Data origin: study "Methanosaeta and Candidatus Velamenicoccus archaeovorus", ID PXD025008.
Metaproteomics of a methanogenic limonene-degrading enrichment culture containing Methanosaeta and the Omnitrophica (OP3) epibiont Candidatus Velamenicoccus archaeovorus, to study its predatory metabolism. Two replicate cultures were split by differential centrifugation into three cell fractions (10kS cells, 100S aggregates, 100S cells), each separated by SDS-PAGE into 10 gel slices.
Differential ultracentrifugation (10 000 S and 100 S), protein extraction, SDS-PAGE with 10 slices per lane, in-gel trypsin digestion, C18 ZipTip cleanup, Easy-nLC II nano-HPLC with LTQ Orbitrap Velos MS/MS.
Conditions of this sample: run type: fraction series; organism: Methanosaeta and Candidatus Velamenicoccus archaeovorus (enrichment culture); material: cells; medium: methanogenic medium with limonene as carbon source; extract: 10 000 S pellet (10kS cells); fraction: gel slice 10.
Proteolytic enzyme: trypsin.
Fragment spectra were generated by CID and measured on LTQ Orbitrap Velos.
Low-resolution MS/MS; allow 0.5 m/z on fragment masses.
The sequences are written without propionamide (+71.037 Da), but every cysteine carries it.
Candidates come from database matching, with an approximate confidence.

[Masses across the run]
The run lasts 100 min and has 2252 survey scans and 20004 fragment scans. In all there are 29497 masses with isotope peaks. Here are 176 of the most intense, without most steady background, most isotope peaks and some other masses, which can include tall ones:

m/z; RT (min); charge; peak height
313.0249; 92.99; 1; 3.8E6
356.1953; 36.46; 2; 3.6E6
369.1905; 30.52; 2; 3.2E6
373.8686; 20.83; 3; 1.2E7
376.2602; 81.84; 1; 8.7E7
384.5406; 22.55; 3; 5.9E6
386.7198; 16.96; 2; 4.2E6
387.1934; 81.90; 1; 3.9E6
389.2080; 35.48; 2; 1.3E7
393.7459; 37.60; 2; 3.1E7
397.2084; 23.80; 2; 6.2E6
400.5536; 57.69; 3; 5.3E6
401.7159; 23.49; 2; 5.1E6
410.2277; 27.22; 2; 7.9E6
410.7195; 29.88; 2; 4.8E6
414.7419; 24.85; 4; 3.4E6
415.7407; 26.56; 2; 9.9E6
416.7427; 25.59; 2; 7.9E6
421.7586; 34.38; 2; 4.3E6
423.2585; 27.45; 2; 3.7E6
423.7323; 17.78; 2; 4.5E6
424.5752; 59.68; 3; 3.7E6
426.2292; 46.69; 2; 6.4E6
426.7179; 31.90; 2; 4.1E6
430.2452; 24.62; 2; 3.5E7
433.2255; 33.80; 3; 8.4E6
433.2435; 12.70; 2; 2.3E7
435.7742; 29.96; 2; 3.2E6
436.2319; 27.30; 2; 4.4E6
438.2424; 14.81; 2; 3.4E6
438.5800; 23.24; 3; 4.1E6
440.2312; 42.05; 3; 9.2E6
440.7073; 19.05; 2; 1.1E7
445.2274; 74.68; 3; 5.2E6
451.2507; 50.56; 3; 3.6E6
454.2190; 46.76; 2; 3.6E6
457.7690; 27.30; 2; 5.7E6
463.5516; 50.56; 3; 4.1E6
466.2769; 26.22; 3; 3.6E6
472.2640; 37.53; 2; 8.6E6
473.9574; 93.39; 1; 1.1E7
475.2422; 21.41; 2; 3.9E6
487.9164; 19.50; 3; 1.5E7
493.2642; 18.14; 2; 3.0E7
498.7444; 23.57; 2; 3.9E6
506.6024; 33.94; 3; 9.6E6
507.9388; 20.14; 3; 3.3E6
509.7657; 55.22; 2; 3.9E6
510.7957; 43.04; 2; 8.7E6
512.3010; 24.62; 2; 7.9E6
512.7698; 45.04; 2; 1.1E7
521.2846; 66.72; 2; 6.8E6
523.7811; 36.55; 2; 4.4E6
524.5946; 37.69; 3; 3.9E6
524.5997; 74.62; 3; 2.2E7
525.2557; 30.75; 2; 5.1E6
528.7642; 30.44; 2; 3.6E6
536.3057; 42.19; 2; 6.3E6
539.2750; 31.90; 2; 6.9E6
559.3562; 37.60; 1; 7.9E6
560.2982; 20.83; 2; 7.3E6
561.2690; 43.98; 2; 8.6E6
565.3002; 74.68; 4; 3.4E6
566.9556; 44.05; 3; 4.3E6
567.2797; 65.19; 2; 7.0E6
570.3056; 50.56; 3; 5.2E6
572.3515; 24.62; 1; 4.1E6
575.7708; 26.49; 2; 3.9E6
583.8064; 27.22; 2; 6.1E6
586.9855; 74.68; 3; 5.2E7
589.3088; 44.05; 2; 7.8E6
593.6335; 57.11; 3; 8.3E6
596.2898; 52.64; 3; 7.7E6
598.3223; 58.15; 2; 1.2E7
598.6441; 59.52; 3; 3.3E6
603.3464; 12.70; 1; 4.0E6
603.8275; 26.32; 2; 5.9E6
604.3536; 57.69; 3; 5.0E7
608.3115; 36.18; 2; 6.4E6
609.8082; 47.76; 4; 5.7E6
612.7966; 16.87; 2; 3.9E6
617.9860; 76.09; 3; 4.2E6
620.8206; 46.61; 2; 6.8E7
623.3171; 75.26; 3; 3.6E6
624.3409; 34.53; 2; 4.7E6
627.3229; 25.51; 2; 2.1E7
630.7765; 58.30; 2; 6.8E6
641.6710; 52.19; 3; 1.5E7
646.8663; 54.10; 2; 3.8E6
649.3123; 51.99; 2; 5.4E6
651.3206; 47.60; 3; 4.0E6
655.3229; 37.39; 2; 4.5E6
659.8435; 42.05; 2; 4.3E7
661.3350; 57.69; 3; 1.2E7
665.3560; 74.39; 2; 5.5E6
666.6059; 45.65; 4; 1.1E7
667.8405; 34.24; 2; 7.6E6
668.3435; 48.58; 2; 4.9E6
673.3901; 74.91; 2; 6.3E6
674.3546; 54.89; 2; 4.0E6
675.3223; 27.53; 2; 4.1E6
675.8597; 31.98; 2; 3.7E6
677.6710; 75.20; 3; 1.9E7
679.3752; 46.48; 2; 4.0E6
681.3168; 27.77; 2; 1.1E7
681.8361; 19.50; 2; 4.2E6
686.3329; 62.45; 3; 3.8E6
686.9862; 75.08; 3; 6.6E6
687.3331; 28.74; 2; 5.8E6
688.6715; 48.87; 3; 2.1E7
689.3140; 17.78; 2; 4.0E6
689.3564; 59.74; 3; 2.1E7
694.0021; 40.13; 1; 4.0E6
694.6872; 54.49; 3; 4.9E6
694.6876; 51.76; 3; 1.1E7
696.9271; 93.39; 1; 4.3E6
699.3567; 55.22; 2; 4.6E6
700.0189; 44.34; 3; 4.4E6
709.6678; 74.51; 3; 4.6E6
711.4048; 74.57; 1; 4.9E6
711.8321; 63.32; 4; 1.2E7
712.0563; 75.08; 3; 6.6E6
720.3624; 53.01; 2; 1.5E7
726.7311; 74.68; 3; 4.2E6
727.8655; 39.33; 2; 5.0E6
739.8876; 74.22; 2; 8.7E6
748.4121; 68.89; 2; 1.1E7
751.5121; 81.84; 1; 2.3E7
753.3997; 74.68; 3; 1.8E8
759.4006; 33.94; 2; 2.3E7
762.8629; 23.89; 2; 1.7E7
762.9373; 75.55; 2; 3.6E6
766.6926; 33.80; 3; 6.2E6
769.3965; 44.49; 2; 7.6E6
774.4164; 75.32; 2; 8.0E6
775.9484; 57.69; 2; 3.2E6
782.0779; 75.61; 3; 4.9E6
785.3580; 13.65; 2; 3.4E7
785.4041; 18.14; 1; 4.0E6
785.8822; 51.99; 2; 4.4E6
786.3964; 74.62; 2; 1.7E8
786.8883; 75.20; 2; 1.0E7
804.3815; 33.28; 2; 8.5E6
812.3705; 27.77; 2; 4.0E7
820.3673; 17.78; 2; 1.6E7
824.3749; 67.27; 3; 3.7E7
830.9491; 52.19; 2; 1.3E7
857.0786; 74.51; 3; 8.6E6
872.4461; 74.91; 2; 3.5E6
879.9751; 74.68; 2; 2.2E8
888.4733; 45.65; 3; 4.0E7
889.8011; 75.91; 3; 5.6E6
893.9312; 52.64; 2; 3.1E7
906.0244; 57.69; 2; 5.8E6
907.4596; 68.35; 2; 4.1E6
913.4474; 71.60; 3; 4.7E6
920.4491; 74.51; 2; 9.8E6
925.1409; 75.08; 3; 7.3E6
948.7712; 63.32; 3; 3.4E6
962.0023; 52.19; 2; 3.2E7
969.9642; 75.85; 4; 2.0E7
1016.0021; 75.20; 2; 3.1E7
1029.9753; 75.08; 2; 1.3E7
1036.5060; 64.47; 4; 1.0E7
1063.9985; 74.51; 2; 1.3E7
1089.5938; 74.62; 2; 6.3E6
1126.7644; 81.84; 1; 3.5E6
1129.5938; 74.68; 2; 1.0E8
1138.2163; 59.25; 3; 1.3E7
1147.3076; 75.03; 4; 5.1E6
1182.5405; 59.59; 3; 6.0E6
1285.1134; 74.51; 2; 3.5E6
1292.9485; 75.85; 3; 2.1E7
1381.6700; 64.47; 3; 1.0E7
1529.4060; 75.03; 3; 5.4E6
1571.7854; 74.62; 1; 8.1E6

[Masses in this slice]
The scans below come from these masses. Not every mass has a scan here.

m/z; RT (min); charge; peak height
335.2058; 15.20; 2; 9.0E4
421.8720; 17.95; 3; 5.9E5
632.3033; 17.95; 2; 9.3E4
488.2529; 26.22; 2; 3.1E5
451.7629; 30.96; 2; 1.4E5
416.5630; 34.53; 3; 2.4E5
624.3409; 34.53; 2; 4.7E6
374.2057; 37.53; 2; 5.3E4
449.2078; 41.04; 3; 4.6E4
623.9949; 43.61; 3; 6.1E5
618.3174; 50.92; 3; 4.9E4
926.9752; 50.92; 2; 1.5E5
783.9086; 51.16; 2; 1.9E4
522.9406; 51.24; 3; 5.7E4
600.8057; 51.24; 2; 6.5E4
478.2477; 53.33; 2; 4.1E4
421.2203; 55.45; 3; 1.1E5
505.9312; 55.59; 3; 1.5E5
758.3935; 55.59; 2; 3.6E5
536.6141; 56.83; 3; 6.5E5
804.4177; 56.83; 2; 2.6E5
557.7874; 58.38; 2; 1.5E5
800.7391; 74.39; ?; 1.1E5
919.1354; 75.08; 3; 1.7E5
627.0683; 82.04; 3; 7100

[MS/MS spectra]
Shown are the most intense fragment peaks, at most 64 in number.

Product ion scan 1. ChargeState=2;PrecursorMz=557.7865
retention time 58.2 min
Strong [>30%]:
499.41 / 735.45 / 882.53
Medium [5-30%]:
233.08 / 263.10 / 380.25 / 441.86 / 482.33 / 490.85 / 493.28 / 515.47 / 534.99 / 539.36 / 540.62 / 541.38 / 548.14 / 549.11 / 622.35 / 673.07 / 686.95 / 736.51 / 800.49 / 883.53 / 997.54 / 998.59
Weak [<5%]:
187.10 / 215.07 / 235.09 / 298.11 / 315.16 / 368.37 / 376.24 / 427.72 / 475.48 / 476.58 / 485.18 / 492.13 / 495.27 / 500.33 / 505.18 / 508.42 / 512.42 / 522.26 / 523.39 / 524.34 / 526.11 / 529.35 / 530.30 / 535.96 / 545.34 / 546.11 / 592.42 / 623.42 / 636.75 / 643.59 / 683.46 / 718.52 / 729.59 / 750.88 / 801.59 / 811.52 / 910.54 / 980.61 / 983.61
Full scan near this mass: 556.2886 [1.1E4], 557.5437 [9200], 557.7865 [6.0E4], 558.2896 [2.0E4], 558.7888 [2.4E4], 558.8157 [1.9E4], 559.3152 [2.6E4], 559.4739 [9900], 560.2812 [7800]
Labelled peaks:
| m/z | ion |
|---|---|
| 233.08 | y2 |
| 298.11 | b2-NH3 |
| 315.16 | b2 |
| 380.25 | y3 |
| 493.28 | y4 |
| 499.41 | b8^2+ |
| 505.18 | b4-H2O |
| 523.39 | b4 |
| 524.34 | b4 isotope |
| 549.11 | precursor-H2O^2+ |
| 622.35 | b5 |
| 623.42 | b5 isotope |
| 718.52 | b6-NH3 |
| 729.59 | y6 |
| 735.45 | b6 |
| 736.51 | b6 isotope |
| 800.49 | y7 |
| 801.59 | y7 isotope |
| 882.53 | b7 |
| 883.53 | b7 isotope |
| 910.54 | y8-H2O |
| 997.54 | b8 |
| 998.59 | b8 isotope |
Leading candidate: WQAHVIFDV
Match confidence: very strong

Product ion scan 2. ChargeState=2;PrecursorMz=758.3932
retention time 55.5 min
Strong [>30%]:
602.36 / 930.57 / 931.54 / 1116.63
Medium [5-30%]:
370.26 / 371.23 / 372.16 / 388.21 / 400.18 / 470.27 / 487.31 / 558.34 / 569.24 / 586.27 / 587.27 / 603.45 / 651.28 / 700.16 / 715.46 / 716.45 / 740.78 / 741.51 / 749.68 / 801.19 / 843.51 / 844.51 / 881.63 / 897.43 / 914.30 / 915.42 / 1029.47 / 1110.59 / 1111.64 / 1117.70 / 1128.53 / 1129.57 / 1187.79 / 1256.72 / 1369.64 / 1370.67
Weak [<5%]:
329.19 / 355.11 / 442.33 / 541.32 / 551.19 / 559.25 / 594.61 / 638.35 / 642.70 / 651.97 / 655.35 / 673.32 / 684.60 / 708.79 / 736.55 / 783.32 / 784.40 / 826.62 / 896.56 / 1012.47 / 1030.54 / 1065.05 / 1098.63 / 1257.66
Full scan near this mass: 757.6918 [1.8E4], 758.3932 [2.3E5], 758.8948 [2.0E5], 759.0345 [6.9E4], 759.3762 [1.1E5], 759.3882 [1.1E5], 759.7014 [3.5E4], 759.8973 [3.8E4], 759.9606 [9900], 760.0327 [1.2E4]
Labelled peaks:
| m/z | ion |
|---|---|
| 329.19 | b3 |
| 370.26 | y3-H2O |
| 372.16 | a4 |
| 388.21 | y3 |
| 400.18 | b4 |
| 470.27 | y4-NH3 |
| 487.31 | y4 |
| 558.34 | a5 |
| 569.24 | b5-NH3 |
| 586.27 | b5 |
| 587.27 | b5 isotope |
| 602.36 | y5 |
| 603.45 | y5 isotope |
| 655.35 | b6-H2O |
| 673.32 | b6 |
| 715.46 | y6 |
| 716.45 | y6 isotope |
| 749.68 | precursor-H2O^2+ |
| 783.32 | b7-H2O |
| 784.40 | b7-NH3 |
| 843.51 | y7 |
| 844.51 | y7 isotope |
| 896.56 | b8-H2O |
| 897.43 | b8-NH3 |
| 914.30 | b8 |
| 915.42 | b8 isotope |
| 930.57 | y8 |
| 931.54 | y8 isotope |
| 1012.47 | b9-NH3 |
| 1029.47 | b9 |
| 1030.54 | b9 isotope |
| 1098.63 | y9-H2O |
| 1110.59 | b10-H2O |
| 1116.63 | y9 |
| 1117.70 | y9 isotope |
| 1128.53 | b10 |
| 1129.57 | b10 isotope |
| 1187.79 | y10 |
| 1256.72 | b11 |
| 1257.66 | b11 isotope |
| 1369.64 | b12 |
| 1370.67 | b12 isotope |
Leading candidate: VDNAWSQIDVQLK
Match confidence: very strong

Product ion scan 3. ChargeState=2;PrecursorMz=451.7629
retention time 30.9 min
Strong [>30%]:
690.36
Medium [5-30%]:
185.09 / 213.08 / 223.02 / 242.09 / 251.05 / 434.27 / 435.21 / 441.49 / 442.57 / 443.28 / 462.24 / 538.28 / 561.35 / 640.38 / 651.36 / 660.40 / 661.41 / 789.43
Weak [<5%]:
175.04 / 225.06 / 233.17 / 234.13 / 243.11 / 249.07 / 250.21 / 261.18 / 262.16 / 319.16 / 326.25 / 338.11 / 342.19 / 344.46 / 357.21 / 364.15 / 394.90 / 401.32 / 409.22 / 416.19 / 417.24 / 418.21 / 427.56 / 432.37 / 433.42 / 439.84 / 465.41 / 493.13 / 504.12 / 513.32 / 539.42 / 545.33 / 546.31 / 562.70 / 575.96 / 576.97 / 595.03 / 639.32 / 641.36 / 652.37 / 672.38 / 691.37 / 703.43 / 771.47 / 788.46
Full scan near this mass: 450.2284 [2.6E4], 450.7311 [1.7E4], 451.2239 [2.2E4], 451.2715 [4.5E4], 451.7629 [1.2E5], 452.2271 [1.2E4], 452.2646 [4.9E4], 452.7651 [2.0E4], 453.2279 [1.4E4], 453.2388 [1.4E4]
Labelled peaks:
| m/z | ion |
|---|---|
| 185.09 | a2 |
| 213.08 | b2 |
| 342.19 | b3 |
| 442.57 | precursor-H2O^2+ |
| 462.24 | y4 |
| 561.35 | y5 |
| 641.36 | b6 |
| 672.38 | y6-H2O |
| 690.36 | y6 |
| 691.37 | y6 isotope |
| 789.43 | y7 |
Leading candidate: IVEVSLDK
Match confidence: very strong

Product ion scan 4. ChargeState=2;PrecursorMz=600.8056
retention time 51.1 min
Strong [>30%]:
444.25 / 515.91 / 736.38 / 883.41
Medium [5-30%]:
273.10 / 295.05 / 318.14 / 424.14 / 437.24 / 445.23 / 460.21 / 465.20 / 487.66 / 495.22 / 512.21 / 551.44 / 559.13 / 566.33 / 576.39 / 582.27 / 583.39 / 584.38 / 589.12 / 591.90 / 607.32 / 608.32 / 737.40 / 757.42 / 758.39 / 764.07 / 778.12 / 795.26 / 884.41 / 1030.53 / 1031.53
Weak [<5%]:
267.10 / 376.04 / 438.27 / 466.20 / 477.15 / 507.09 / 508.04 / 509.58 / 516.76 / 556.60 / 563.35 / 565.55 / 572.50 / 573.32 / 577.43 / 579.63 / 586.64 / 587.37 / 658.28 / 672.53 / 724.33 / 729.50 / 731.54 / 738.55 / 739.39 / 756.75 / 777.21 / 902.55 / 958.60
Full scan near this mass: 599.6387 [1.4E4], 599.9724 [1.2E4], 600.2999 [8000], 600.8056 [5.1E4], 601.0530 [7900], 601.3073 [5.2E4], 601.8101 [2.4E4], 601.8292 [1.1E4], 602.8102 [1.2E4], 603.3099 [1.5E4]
Labelled peaks:
| m/z | ion |
|---|---|
| 318.14 | b3 |
| 437.24 | a4 |
| 444.25 | y4 |
| 445.23 | y4 isotope |
| 465.20 | b4 |
| 466.20 | b4 isotope |
| 515.91 | y8^2+ |
| 566.33 | a5 |
| 591.90 | precursor-H2O^2+ |
| 607.32 | y5 |
| 608.32 | y5 isotope |
| 736.38 | y6 |
| 737.40 | y6 isotope |
| 739.39 | b6-H2O |
| 757.42 | b6 |
| 758.39 | b6 isotope |
| 883.41 | y7 |
| 884.41 | y7 isotope |
| 1030.53 | y8 |
| 1031.53 | y8 isotope |
Leading candidate: VAFFEYPATR
Match confidence: very strong

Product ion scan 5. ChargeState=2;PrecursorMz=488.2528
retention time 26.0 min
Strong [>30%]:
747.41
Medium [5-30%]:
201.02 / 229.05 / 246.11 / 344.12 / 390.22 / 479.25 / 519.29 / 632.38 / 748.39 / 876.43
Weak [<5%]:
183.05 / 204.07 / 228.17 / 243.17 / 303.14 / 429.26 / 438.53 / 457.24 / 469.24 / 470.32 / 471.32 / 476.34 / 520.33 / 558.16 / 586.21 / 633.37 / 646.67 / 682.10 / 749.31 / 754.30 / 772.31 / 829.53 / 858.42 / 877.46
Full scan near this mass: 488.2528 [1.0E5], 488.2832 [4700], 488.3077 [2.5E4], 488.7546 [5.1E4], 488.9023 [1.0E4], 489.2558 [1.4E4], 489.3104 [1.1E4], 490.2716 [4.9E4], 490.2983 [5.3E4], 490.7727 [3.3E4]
Labelled peaks: no assignments
Leading candidate: no confident match

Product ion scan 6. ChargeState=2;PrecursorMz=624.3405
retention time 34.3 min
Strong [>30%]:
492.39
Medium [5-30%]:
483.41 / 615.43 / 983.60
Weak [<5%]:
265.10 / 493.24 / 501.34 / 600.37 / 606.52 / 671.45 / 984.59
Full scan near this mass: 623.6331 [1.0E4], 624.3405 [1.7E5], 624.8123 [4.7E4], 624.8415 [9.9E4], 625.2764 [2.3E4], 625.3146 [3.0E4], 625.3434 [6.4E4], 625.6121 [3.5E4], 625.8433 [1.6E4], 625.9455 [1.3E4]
Labelled peaks:
| m/z | ion |
|---|---|
| 265.10 | b2 |
| 492.39 | y10^2+ |
| 501.34 | y4 |
| 600.37 | y5 |
| 615.43 | precursor-H2O^2+ |
| 671.45 | y6 |
| 983.60 | y10 |
| 984.59 | y10 isotope |
Leading candidate: YTPGGTAVVNLR
Match confidence: strong

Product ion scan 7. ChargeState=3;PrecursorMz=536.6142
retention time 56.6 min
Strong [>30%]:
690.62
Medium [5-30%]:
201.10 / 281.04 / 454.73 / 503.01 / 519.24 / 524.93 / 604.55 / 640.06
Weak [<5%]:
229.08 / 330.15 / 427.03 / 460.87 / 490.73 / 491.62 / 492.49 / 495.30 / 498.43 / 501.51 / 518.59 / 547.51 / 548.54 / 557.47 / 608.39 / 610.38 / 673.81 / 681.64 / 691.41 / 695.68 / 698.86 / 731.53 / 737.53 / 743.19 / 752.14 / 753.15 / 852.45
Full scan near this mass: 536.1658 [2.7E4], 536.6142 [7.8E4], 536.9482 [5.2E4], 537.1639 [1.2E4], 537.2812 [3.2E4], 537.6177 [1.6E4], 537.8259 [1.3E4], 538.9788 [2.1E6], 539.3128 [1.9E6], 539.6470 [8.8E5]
Labelled peaks:
| m/z | ion |
|---|---|
| 229.08 | b2 |
| 495.30 | y4 |
| 557.47 | b10^2+ |
| 604.55 | y10^2+ |
| 608.39 | y5 |
| 640.06 | y11^2+ |
| 690.62 | y12^2+ |
| 852.45 | y7 |
Leading candidate: DLTANLKDELANYK
Match confidence: very strong

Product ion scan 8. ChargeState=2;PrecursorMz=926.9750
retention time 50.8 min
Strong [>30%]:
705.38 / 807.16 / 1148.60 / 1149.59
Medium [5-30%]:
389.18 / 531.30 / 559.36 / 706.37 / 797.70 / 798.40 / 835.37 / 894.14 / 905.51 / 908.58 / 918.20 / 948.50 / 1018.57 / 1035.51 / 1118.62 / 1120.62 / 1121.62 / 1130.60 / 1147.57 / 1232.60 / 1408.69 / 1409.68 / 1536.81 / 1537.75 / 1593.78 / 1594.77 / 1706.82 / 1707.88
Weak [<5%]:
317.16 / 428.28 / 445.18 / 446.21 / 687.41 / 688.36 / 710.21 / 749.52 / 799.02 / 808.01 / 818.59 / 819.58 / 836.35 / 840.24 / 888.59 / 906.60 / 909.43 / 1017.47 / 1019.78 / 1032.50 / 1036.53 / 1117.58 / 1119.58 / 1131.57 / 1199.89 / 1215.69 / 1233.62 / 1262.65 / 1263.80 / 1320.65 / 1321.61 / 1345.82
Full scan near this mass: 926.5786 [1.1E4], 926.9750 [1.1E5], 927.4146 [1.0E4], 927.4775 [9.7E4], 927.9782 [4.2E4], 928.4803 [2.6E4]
Labelled peaks:
| m/z | ion |
|---|---|
| 317.16 | y3 |
| 428.28 | y4-NH3 |
| 445.18 | y4 |
| 687.41 | y6-H2O |
| 705.38 | y6 |
| 706.37 | b6 |
| 797.70 | b14^2+ or y14-H2O^2+ |
| 807.16 | y14^2+ |
| 818.59 | y7 |
| 835.37 | b7 |
| 836.35 | b7 isotope |
| 888.59 | y8-NH3 |
| 905.51 | y8 |
| 906.60 | y8 isotope |
| 948.50 | b8 |
| 1017.47 | b9-H2O |
| 1018.57 | y9 |
| 1035.51 | b9 |
| 1036.53 | b9 isotope |
| 1120.62 | a10 |
| 1130.60 | b10-H2O or y10-NH3 |
| 1147.57 | y10 |
| 1148.60 | b10 |
| 1149.59 | b10 isotope |
| 1262.65 | y11 |
| 1263.80 | y11 isotope |
| 1408.69 | b12 |
| 1409.68 | b12 isotope |
| 1536.81 | b13 |
| 1537.75 | b13 isotope |
| 1593.78 | b14 |
| 1594.77 | b14 isotope |
| 1706.82 | b15 |
| 1707.88 | b15 isotope |
Leading candidate: (pyro)-QEPPRDEISIPYQGIK
Match confidence: very strong

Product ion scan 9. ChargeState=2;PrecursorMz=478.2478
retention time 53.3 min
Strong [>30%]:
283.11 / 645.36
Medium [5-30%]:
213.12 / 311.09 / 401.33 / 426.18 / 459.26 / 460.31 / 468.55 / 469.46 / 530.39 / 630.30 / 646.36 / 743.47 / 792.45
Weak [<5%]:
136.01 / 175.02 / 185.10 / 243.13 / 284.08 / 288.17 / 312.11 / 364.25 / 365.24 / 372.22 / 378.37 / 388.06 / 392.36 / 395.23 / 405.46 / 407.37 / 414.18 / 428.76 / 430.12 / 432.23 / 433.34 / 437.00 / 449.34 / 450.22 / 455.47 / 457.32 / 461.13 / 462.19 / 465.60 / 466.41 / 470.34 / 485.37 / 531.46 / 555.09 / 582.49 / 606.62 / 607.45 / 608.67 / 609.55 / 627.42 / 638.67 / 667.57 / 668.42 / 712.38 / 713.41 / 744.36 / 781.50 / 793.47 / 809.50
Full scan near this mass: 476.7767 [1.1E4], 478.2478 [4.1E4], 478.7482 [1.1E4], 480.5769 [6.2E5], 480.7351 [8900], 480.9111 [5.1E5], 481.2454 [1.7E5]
Labelled peaks:
| m/z | ion |
|---|---|
| 175.02 | y1 |
| 283.11 | a2 |
| 288.17 | y2 |
| 311.09 | b2 |
| 401.33 | y3 |
| 426.18 | b3 |
| 469.46 | precursor-H2O^2+ |
| 530.39 | y4 |
| 531.46 | y4 isotope |
| 555.09 | b4 |
| 645.36 | y5 |
| 646.36 | y5 isotope |
| 781.50 | b6 |
| 792.45 | y6 |
| 793.47 | y6 isotope |
Leading candidate: YFDELLR
Match confidence: very strong

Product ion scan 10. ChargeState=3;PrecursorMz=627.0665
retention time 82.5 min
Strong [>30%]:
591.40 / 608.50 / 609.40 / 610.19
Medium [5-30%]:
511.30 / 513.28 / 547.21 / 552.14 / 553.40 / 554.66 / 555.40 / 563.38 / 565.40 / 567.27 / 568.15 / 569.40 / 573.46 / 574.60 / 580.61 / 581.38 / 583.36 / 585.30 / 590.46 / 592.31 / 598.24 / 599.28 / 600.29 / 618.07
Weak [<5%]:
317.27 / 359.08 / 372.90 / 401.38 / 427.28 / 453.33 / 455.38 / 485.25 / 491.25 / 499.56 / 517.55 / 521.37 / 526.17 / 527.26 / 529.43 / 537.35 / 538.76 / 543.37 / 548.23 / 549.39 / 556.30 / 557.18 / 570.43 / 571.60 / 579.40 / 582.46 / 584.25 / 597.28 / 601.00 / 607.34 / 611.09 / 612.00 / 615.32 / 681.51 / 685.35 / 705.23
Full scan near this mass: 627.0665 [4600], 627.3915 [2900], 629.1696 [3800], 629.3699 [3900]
Labelled peaks: no assignments
Leading candidate: no peptide assigned

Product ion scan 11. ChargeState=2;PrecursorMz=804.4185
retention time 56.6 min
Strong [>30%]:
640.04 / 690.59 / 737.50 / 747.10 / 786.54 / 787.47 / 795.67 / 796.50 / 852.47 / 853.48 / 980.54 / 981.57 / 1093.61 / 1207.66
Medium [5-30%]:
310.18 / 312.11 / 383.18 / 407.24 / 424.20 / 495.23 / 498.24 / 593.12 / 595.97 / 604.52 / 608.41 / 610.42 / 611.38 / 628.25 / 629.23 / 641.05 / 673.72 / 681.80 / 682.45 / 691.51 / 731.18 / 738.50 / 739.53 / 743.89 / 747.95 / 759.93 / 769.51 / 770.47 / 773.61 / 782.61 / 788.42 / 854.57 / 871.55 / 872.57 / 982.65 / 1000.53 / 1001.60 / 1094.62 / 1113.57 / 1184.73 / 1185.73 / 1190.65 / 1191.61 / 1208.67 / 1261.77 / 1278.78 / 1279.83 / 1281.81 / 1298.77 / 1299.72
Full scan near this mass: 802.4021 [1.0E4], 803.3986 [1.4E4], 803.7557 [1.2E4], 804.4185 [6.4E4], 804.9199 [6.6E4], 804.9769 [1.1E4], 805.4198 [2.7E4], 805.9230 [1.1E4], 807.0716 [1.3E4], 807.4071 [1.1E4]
Same neutral mass as scan 7, at another charge and at about the same time. Recurring here: that scan's y4, y5, y7, y10^2+, y11^2+ and y12^2+.
Labelled peaks:
| m/z | ion |
|---|---|
| 310.18 | y2 |
| 312.11 | b3-H2O |
| 383.18 | b4-H2O |
| 407.24 | y3-NH3 |
| 424.20 | y3 |
| 495.23 | y4 |
| 498.24 | b5-NH3 |
| 604.52 | y10^2+ |
| 608.41 | y5 |
| 610.42 | b6-H2O |
| 611.38 | b6-NH3 |
| 628.25 | b6 |
| 629.23 | b6 isotope |
| 640.04 | y11^2+ |
| 690.59 | y12^2+ |
| 737.50 | y6 |
| 747.10 | y13^2+ |
| 795.67 | precursor-H2O^2+ |
| 852.47 | y7 |
| 853.48 | y7 isotope |
| 871.55 | b8 |
| 872.57 | b8 isotope |
| 980.54 | y8 |
| 981.57 | y8 isotope |
| 1000.53 | b9 |
| 1001.60 | b9 isotope |
| 1093.61 | y9 |
| 1094.62 | y9 isotope |
| 1113.57 | b10 |
| 1184.73 | b11 |
| 1185.73 | b11 isotope |
| 1190.65 | y10-NH3 |
| 1191.61 | y10-NH3 isotope |
| 1207.66 | y10 |
| 1208.67 | y10 isotope |
| 1261.77 | y11-NH3 |
| 1278.78 | y11 |
| 1279.83 | y11 isotope |
| 1281.81 | b12-NH3 |
| 1298.77 | b12 |
| 1299.72 | b12 isotope |
Leading candidate: DLTANLKDELANYK
Match confidence: very strong

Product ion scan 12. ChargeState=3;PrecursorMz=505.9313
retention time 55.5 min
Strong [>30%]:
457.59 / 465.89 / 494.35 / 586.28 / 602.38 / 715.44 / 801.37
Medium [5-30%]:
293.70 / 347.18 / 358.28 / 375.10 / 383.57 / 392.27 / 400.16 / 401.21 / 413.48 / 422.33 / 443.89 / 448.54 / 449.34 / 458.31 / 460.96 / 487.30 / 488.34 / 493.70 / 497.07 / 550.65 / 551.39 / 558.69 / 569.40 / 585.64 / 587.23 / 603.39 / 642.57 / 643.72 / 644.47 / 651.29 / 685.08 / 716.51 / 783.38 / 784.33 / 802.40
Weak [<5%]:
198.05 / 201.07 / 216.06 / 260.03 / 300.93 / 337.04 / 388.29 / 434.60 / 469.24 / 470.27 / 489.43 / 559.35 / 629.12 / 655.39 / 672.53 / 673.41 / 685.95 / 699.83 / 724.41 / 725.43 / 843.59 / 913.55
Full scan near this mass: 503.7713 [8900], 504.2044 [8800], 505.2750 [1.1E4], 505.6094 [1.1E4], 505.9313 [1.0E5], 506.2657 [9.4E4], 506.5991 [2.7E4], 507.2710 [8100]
Same neutral mass as scan 2, at another charge and at about the same time. The peaks in common include scan 2's b4, b5, b6, y3, y4, y5, y6 and y7.
Labelled peaks:
| m/z | ion |
|---|---|
| 358.28 | y6^2+ |
| 388.29 | y3 |
| 392.27 | b7-H2O^2+ |
| 400.16 | b4 |
| 401.21 | b7^2+ |
| 422.33 | y7^2+ |
| 457.59 | b8^2+ |
| 465.89 | y8^2+ |
| 487.30 | y4 |
| 558.69 | y9^2+ |
| 586.28 | b5 |
| 587.23 | b5 isotope |
| 602.38 | y5 |
| 603.39 | y5 isotope |
| 651.29 | y11^2+ |
| 673.41 | b6 |
| 715.44 | y6 |
| 716.51 | y6 isotope |
| 783.38 | b7-H2O |
| 784.33 | b7-NH3 |
| 801.37 | b7 |
| 802.40 | b7 isotope |
| 843.59 | y7 |
| 913.55 | y8-NH3 |
Leading candidate: VDNAWSQIDVQLK
Match confidence: very strong

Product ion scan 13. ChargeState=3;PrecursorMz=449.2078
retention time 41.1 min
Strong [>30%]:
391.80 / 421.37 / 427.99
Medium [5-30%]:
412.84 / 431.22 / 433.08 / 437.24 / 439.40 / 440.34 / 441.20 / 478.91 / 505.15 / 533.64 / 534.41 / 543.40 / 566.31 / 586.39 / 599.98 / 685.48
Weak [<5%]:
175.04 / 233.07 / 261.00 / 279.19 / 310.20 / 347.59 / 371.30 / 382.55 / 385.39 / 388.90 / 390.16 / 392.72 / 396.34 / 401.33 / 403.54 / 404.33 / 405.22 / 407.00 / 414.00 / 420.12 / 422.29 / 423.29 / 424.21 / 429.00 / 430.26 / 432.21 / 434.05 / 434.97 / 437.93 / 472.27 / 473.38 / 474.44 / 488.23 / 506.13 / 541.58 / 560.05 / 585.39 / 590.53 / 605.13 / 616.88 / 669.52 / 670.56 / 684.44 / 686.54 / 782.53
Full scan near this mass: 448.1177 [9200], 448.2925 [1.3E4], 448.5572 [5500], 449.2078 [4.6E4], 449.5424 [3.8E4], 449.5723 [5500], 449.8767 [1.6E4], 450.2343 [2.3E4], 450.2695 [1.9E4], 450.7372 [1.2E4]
Labelled peaks:
| m/z | ion |
|---|---|
| 175.04 | y1 |
| 261.00 | b2 |
| 390.16 | b3 |
| 421.37 | y6^2+ |
| 437.24 | y3 |
| 478.91 | y7^2+ |
| 505.15 | b4 |
| 506.13 | b4 isotope |
| 534.41 | y8-H2O^2+ |
| 543.40 | y8^2+ |
| 566.31 | y4 |
| 586.39 | b9^2+ |
| 599.98 | y9^2+ |
Leading candidate: M(ox)LEDFKEFDR
Match confidence: very strong

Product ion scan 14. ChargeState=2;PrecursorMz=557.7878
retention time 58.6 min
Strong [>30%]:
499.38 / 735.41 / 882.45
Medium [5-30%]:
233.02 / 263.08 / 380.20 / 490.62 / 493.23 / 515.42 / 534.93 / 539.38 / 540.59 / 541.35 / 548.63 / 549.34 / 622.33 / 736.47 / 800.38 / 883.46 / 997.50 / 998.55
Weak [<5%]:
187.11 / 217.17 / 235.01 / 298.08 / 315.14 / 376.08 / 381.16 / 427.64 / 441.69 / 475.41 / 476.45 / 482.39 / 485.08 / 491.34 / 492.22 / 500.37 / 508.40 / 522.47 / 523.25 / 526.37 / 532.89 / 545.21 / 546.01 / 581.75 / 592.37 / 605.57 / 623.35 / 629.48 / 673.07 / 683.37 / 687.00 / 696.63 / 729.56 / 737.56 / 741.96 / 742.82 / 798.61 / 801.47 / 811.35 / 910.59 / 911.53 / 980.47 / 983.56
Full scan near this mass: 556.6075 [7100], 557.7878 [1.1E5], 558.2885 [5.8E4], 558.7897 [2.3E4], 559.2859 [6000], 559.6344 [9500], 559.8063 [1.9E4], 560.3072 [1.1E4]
The same precursor as scan 1 and at about the same time. Shared peaks include that scan's b6, b7, b8, b8^2+, y2, y3, y4 and y7.
Labelled peaks:
| m/z | ion |
|---|---|
| 233.02 | y2 |
| 298.08 | b2-NH3 |
| 315.14 | b2 |
| 380.20 | y3 |
| 381.16 | y3 isotope |
| 493.23 | y4 |
| 499.38 | b8^2+ |
| 523.25 | b4 |
| 548.63 | precursor-H2O^2+ |
| 592.37 | y5 |
| 622.33 | b5 |
| 623.35 | b5 isotope |
| 735.41 | b6 |
| 736.47 | b6 isotope |
| 800.38 | y7 |
| 801.47 | y7 isotope |
| 882.45 | b7 |
| 883.46 | b7 isotope |
| 980.47 | b8-NH3 |
| 997.50 | b8 |
| 998.55 | b8 isotope |
Leading candidate: WQAHVIFDV
Match confidence: very strong

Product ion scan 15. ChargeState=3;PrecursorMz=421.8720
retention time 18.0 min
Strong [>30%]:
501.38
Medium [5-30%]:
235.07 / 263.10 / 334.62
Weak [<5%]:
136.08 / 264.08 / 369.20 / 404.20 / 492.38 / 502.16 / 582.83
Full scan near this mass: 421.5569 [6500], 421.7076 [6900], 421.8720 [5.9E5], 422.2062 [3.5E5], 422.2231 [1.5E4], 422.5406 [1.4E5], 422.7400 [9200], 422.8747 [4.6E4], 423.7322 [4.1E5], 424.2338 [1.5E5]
Labelled peaks:
| m/z | ion |
|---|---|
| 136.08 | imm. Y |
| 235.07 | a2 |
| 263.10 | b2 |
| 334.62 | y9^3+ |
| 501.38 | y9^2+ |
Leading candidate: VYPGSDHPYTK
Match confidence: weak

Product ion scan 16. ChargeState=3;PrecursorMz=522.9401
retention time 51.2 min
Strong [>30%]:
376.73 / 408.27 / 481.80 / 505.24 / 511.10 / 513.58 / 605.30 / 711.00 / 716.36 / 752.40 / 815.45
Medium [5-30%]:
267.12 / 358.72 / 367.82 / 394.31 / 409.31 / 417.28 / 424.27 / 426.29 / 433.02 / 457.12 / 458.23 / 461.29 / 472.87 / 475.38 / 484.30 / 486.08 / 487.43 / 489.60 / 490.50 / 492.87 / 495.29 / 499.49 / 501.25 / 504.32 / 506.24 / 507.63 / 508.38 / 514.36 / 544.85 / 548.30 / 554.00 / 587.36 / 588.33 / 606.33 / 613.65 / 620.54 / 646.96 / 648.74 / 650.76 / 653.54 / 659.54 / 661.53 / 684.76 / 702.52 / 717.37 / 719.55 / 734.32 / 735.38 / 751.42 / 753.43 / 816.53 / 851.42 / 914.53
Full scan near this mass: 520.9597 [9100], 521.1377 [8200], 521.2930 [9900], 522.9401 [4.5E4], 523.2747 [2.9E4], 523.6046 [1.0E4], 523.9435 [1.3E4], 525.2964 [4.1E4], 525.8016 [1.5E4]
Labelled peaks:
| m/z | ion |
|---|---|
| 358.72 | b6^2+ |
| 376.73 | y6^2+ |
| 408.27 | b7^2+ |
| 424.27 | b4 |
| 426.29 | y7^2+ |
| 461.29 | y3 |
| 472.87 | b8-H2O^2+ |
| 481.80 | b8^2+ |
| 499.49 | y12^3+ |
| 501.25 | y4-NH3 |
| 554.00 | b10^2+ |
| 587.36 | b5 |
| 605.30 | y5 |
| 606.33 | y5 isotope |
| 646.96 | b11^2+ |
| 711.00 | b12^2+ |
| 716.36 | b6 |
| 717.37 | b6 isotope |
| 752.40 | y6 |
| 753.43 | y6 isotope |
| 815.45 | b7 |
| 816.53 | b7 isotope |
| 851.42 | y7 |
Leading candidate: ARPVYEVFSGWQK
Match confidence: very strong

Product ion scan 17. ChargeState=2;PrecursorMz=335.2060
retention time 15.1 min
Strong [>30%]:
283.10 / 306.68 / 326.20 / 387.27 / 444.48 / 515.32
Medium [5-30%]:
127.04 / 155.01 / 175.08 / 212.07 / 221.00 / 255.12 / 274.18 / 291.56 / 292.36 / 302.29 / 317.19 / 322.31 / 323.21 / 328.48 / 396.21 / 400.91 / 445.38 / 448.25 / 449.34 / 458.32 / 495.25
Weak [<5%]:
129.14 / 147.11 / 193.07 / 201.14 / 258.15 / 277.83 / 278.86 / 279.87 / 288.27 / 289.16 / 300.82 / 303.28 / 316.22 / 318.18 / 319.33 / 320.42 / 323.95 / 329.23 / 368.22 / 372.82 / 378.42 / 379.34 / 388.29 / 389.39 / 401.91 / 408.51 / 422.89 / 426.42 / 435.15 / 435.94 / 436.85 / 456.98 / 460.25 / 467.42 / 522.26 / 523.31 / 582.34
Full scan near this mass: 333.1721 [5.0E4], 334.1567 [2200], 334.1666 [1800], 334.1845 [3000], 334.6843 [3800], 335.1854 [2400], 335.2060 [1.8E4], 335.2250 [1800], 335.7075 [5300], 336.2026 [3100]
Labelled peaks:
| m/z | ion |
|---|---|
| 127.04 | a2 |
| 155.01 | b2 |
| 175.08 | y1 |
| 212.07 | b3 |
| 255.12 | a4 |
| 274.18 | y2 |
| 283.10 | b4 |
| 306.68 | y6^2+ |
| 326.20 | precursor-H2O^2+ |
| 368.22 | a5 |
| 387.27 | y3 |
| 388.29 | y3 isotope |
| 396.21 | b5 |
| 458.32 | y4 |
| 495.25 | b6 |
| 515.32 | y5 |
Leading candidate: GPGALVR
Match confidence: very strong

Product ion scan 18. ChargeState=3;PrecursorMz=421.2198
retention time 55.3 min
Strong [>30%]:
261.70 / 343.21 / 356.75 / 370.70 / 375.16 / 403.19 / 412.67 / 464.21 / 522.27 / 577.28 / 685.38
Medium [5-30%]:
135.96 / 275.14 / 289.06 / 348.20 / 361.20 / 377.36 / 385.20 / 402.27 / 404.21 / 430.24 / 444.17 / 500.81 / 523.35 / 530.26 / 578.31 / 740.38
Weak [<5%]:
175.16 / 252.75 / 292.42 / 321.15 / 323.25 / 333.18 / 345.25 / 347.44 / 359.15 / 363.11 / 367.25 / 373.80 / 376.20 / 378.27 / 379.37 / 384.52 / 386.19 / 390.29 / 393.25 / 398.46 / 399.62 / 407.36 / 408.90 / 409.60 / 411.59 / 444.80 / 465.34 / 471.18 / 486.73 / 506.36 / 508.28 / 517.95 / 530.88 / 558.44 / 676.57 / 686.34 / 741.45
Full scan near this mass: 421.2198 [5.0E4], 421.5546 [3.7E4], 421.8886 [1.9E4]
Labelled peaks:
| m/z | ion |
|---|---|
| 135.96 | imm. Y |
| 261.70 | y4^2+ |
| 289.06 | b5^2+ |
| 343.21 | y5^2+ |
| 370.70 | b6^2+ |
| 375.16 | y3 |
| 376.20 | y3 isotope |
| 444.17 | b7^2+ |
| 464.21 | b4 |
| 465.34 | b4 isotope |
| 522.27 | y4 |
| 523.35 | y4 isotope |
| 577.28 | b5 |
| 578.31 | b5 isotope |
| 685.38 | y5 |
| 686.34 | y5 isotope |
| 740.38 | b6 |
| 741.45 | b6 isotope |
Leading candidate: KDGYLYFLDK
Match confidence: very strong

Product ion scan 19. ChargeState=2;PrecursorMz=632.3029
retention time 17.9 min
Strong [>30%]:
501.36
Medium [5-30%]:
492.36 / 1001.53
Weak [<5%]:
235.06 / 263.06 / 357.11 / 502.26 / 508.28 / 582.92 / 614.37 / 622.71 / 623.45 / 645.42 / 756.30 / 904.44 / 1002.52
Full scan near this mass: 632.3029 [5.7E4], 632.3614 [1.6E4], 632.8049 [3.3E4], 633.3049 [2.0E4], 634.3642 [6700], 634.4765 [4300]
Labelled peaks:
| m/z | ion |
|---|---|
| 492.36 | y9-H2O^2+ |
| 501.36 | y9^2+ |
| 508.28 | y4 |
| 582.92 | y10^2+ |
| 623.45 | precursor-H2O^2+ |
| 645.42 | y5 |
| 756.30 | b7 |
| 904.44 | y8 |
| 1001.53 | y9 |
| 1002.52 | y9 isotope |
Leading candidate: VYPGSDHPYTK
Match confidence: very strong

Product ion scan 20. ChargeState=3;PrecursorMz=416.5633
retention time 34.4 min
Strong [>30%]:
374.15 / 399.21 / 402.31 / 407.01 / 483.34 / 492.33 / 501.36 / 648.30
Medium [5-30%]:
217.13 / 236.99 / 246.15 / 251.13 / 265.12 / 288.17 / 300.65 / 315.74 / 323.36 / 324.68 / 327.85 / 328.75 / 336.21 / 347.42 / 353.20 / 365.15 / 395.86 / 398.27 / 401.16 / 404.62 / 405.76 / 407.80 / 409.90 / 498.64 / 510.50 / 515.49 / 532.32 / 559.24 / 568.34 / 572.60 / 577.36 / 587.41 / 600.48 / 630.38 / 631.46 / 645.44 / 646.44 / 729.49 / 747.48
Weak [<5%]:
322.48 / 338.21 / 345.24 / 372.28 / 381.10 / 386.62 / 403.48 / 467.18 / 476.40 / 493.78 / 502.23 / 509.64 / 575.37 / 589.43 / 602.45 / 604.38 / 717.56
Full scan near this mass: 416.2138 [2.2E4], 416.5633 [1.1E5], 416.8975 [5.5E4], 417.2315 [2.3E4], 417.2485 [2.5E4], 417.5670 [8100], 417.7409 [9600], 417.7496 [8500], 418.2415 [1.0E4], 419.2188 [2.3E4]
Same neutral mass as scan 6, at another charge and at about the same time. Recurring here: that scan's b2, y4, y5 and y10^2+.
Labelled peaks:
| m/z | ion |
|---|---|
| 265.12 | b2 |
| 288.17 | y2 |
| 315.74 | b7-H2O^2+ |
| 324.68 | b7^2+ |
| 374.15 | b8^2+ |
| 401.16 | b4-H2O |
| 402.31 | y3 |
| 403.48 | y3 isotope |
| 476.40 | b5 |
| 483.34 | y4-H2O |
| 492.33 | y10^2+ |
| 501.36 | y4 |
| 502.23 | y4 isotope |
| 577.36 | b6 |
| 600.48 | y5 |
| 630.38 | b7-H2O |
| 631.46 | b7-H2O isotope |
| 648.30 | b7 |
| 747.48 | b8 |
Leading candidate: YTPGGTAVVNLR
Match confidence: very strong

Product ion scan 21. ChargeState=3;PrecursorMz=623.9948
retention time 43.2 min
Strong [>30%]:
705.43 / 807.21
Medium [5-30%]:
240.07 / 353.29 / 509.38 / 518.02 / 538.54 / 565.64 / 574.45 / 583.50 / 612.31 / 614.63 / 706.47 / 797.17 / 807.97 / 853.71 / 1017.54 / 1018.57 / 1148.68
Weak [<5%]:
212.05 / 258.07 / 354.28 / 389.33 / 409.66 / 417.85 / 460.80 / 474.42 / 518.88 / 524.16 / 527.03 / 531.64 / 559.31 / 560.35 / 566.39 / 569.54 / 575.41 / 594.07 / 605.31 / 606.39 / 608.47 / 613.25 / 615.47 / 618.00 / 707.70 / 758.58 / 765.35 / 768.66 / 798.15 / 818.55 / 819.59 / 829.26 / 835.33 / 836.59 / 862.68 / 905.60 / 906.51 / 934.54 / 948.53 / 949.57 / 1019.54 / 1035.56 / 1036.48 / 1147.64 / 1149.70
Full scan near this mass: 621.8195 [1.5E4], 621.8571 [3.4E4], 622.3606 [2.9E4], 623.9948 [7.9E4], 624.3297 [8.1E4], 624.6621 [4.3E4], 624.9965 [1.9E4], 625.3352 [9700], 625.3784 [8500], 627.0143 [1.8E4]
Relative to scan 8, this peptide measures about 17.03 Da heavier. Shared peaks include scan 8's y6, y7, y8 and y14^2+.
Labelled peaks:
| m/z | ion |
|---|---|
| 240.07 | b2-H2O |
| 353.29 | y6^2+ or b6-H2O^2+ |
| 527.03 | b9^2+ |
| 565.64 | y10-H2O^2+ |
| 574.45 | y10^2+ or b10-H2O^2+ |
| 583.50 | b10^2+ |
| 705.43 | y6 |
| 706.47 | y6 isotope |
| 797.17 | b14-H2O^2+ |
| 807.21 | y14^2+ |
| 818.55 | y7 |
| 819.59 | y7 isotope |
| 835.33 | b7-NH3 |
| 905.60 | y8 |
| 906.51 | y8 isotope |
Leading candidate: QEPPRDEISIPYQGIK
Match confidence: very strong

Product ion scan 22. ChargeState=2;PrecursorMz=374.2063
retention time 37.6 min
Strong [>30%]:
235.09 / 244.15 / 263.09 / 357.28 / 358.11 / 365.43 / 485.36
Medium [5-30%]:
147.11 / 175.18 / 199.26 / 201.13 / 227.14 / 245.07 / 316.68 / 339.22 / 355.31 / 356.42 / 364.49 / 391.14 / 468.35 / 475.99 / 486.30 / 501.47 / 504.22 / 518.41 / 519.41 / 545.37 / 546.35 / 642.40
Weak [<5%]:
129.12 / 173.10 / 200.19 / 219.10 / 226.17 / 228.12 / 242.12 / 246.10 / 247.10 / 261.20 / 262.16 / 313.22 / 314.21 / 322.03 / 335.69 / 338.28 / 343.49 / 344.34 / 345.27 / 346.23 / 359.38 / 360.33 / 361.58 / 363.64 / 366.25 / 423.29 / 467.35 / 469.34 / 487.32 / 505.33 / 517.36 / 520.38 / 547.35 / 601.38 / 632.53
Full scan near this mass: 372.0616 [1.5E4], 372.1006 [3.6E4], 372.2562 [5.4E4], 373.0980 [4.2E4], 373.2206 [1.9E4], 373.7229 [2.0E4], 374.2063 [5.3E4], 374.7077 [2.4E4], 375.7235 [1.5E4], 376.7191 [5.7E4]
Labelled peaks:
| m/z | ion |
|---|---|
| 129.12 | y1-H2O |
| 147.11 | y1 |
| 173.10 | b2 |
| 226.17 | b3-H2O |
| 244.15 | b3 |
| 339.22 | b4-H2O |
| 357.28 | b4 |
| 365.43 | precursor-H2O^2+ |
| 391.14 | y3 |
| 504.22 | y4 |
| 505.33 | y4 isotope |
| 601.38 | b6 |
Leading candidate: DGAIIMK
Match confidence: moderate

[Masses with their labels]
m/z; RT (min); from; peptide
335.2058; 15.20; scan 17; GPGALVR
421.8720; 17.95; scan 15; VYPGSDHPYTK (uncertain)
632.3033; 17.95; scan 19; VYPGSDHPYTK
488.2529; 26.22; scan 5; unlabelled
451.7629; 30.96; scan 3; IVEVSLDK
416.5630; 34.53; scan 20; YTPGGTAVVNLR
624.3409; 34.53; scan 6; YTPGGTAVVNLR
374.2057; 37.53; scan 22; DGAIIMK (uncertain)
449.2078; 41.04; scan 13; M(ox)LEDFKEFDR
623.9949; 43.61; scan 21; QEPPRDEISIPYQGIK
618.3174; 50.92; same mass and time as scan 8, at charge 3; (pyro)-QEPPRDEISIPYQGIK
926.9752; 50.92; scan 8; (pyro)-QEPPRDEISIPYQGIK
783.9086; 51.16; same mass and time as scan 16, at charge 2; ARPVYEVFSGWQK
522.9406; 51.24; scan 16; ARPVYEVFSGWQK
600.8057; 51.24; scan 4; VAFFEYPATR
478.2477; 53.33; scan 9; YFDELLR
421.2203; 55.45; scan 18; KDGYLYFLDK
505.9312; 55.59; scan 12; VDNAWSQIDVQLK
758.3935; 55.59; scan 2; VDNAWSQIDVQLK
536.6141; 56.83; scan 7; DLTANLKDELANYK
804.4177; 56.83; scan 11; DLTANLKDELANYK
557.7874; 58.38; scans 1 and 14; WQAHVIFDV
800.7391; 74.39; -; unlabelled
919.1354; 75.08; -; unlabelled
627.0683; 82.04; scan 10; unlabelled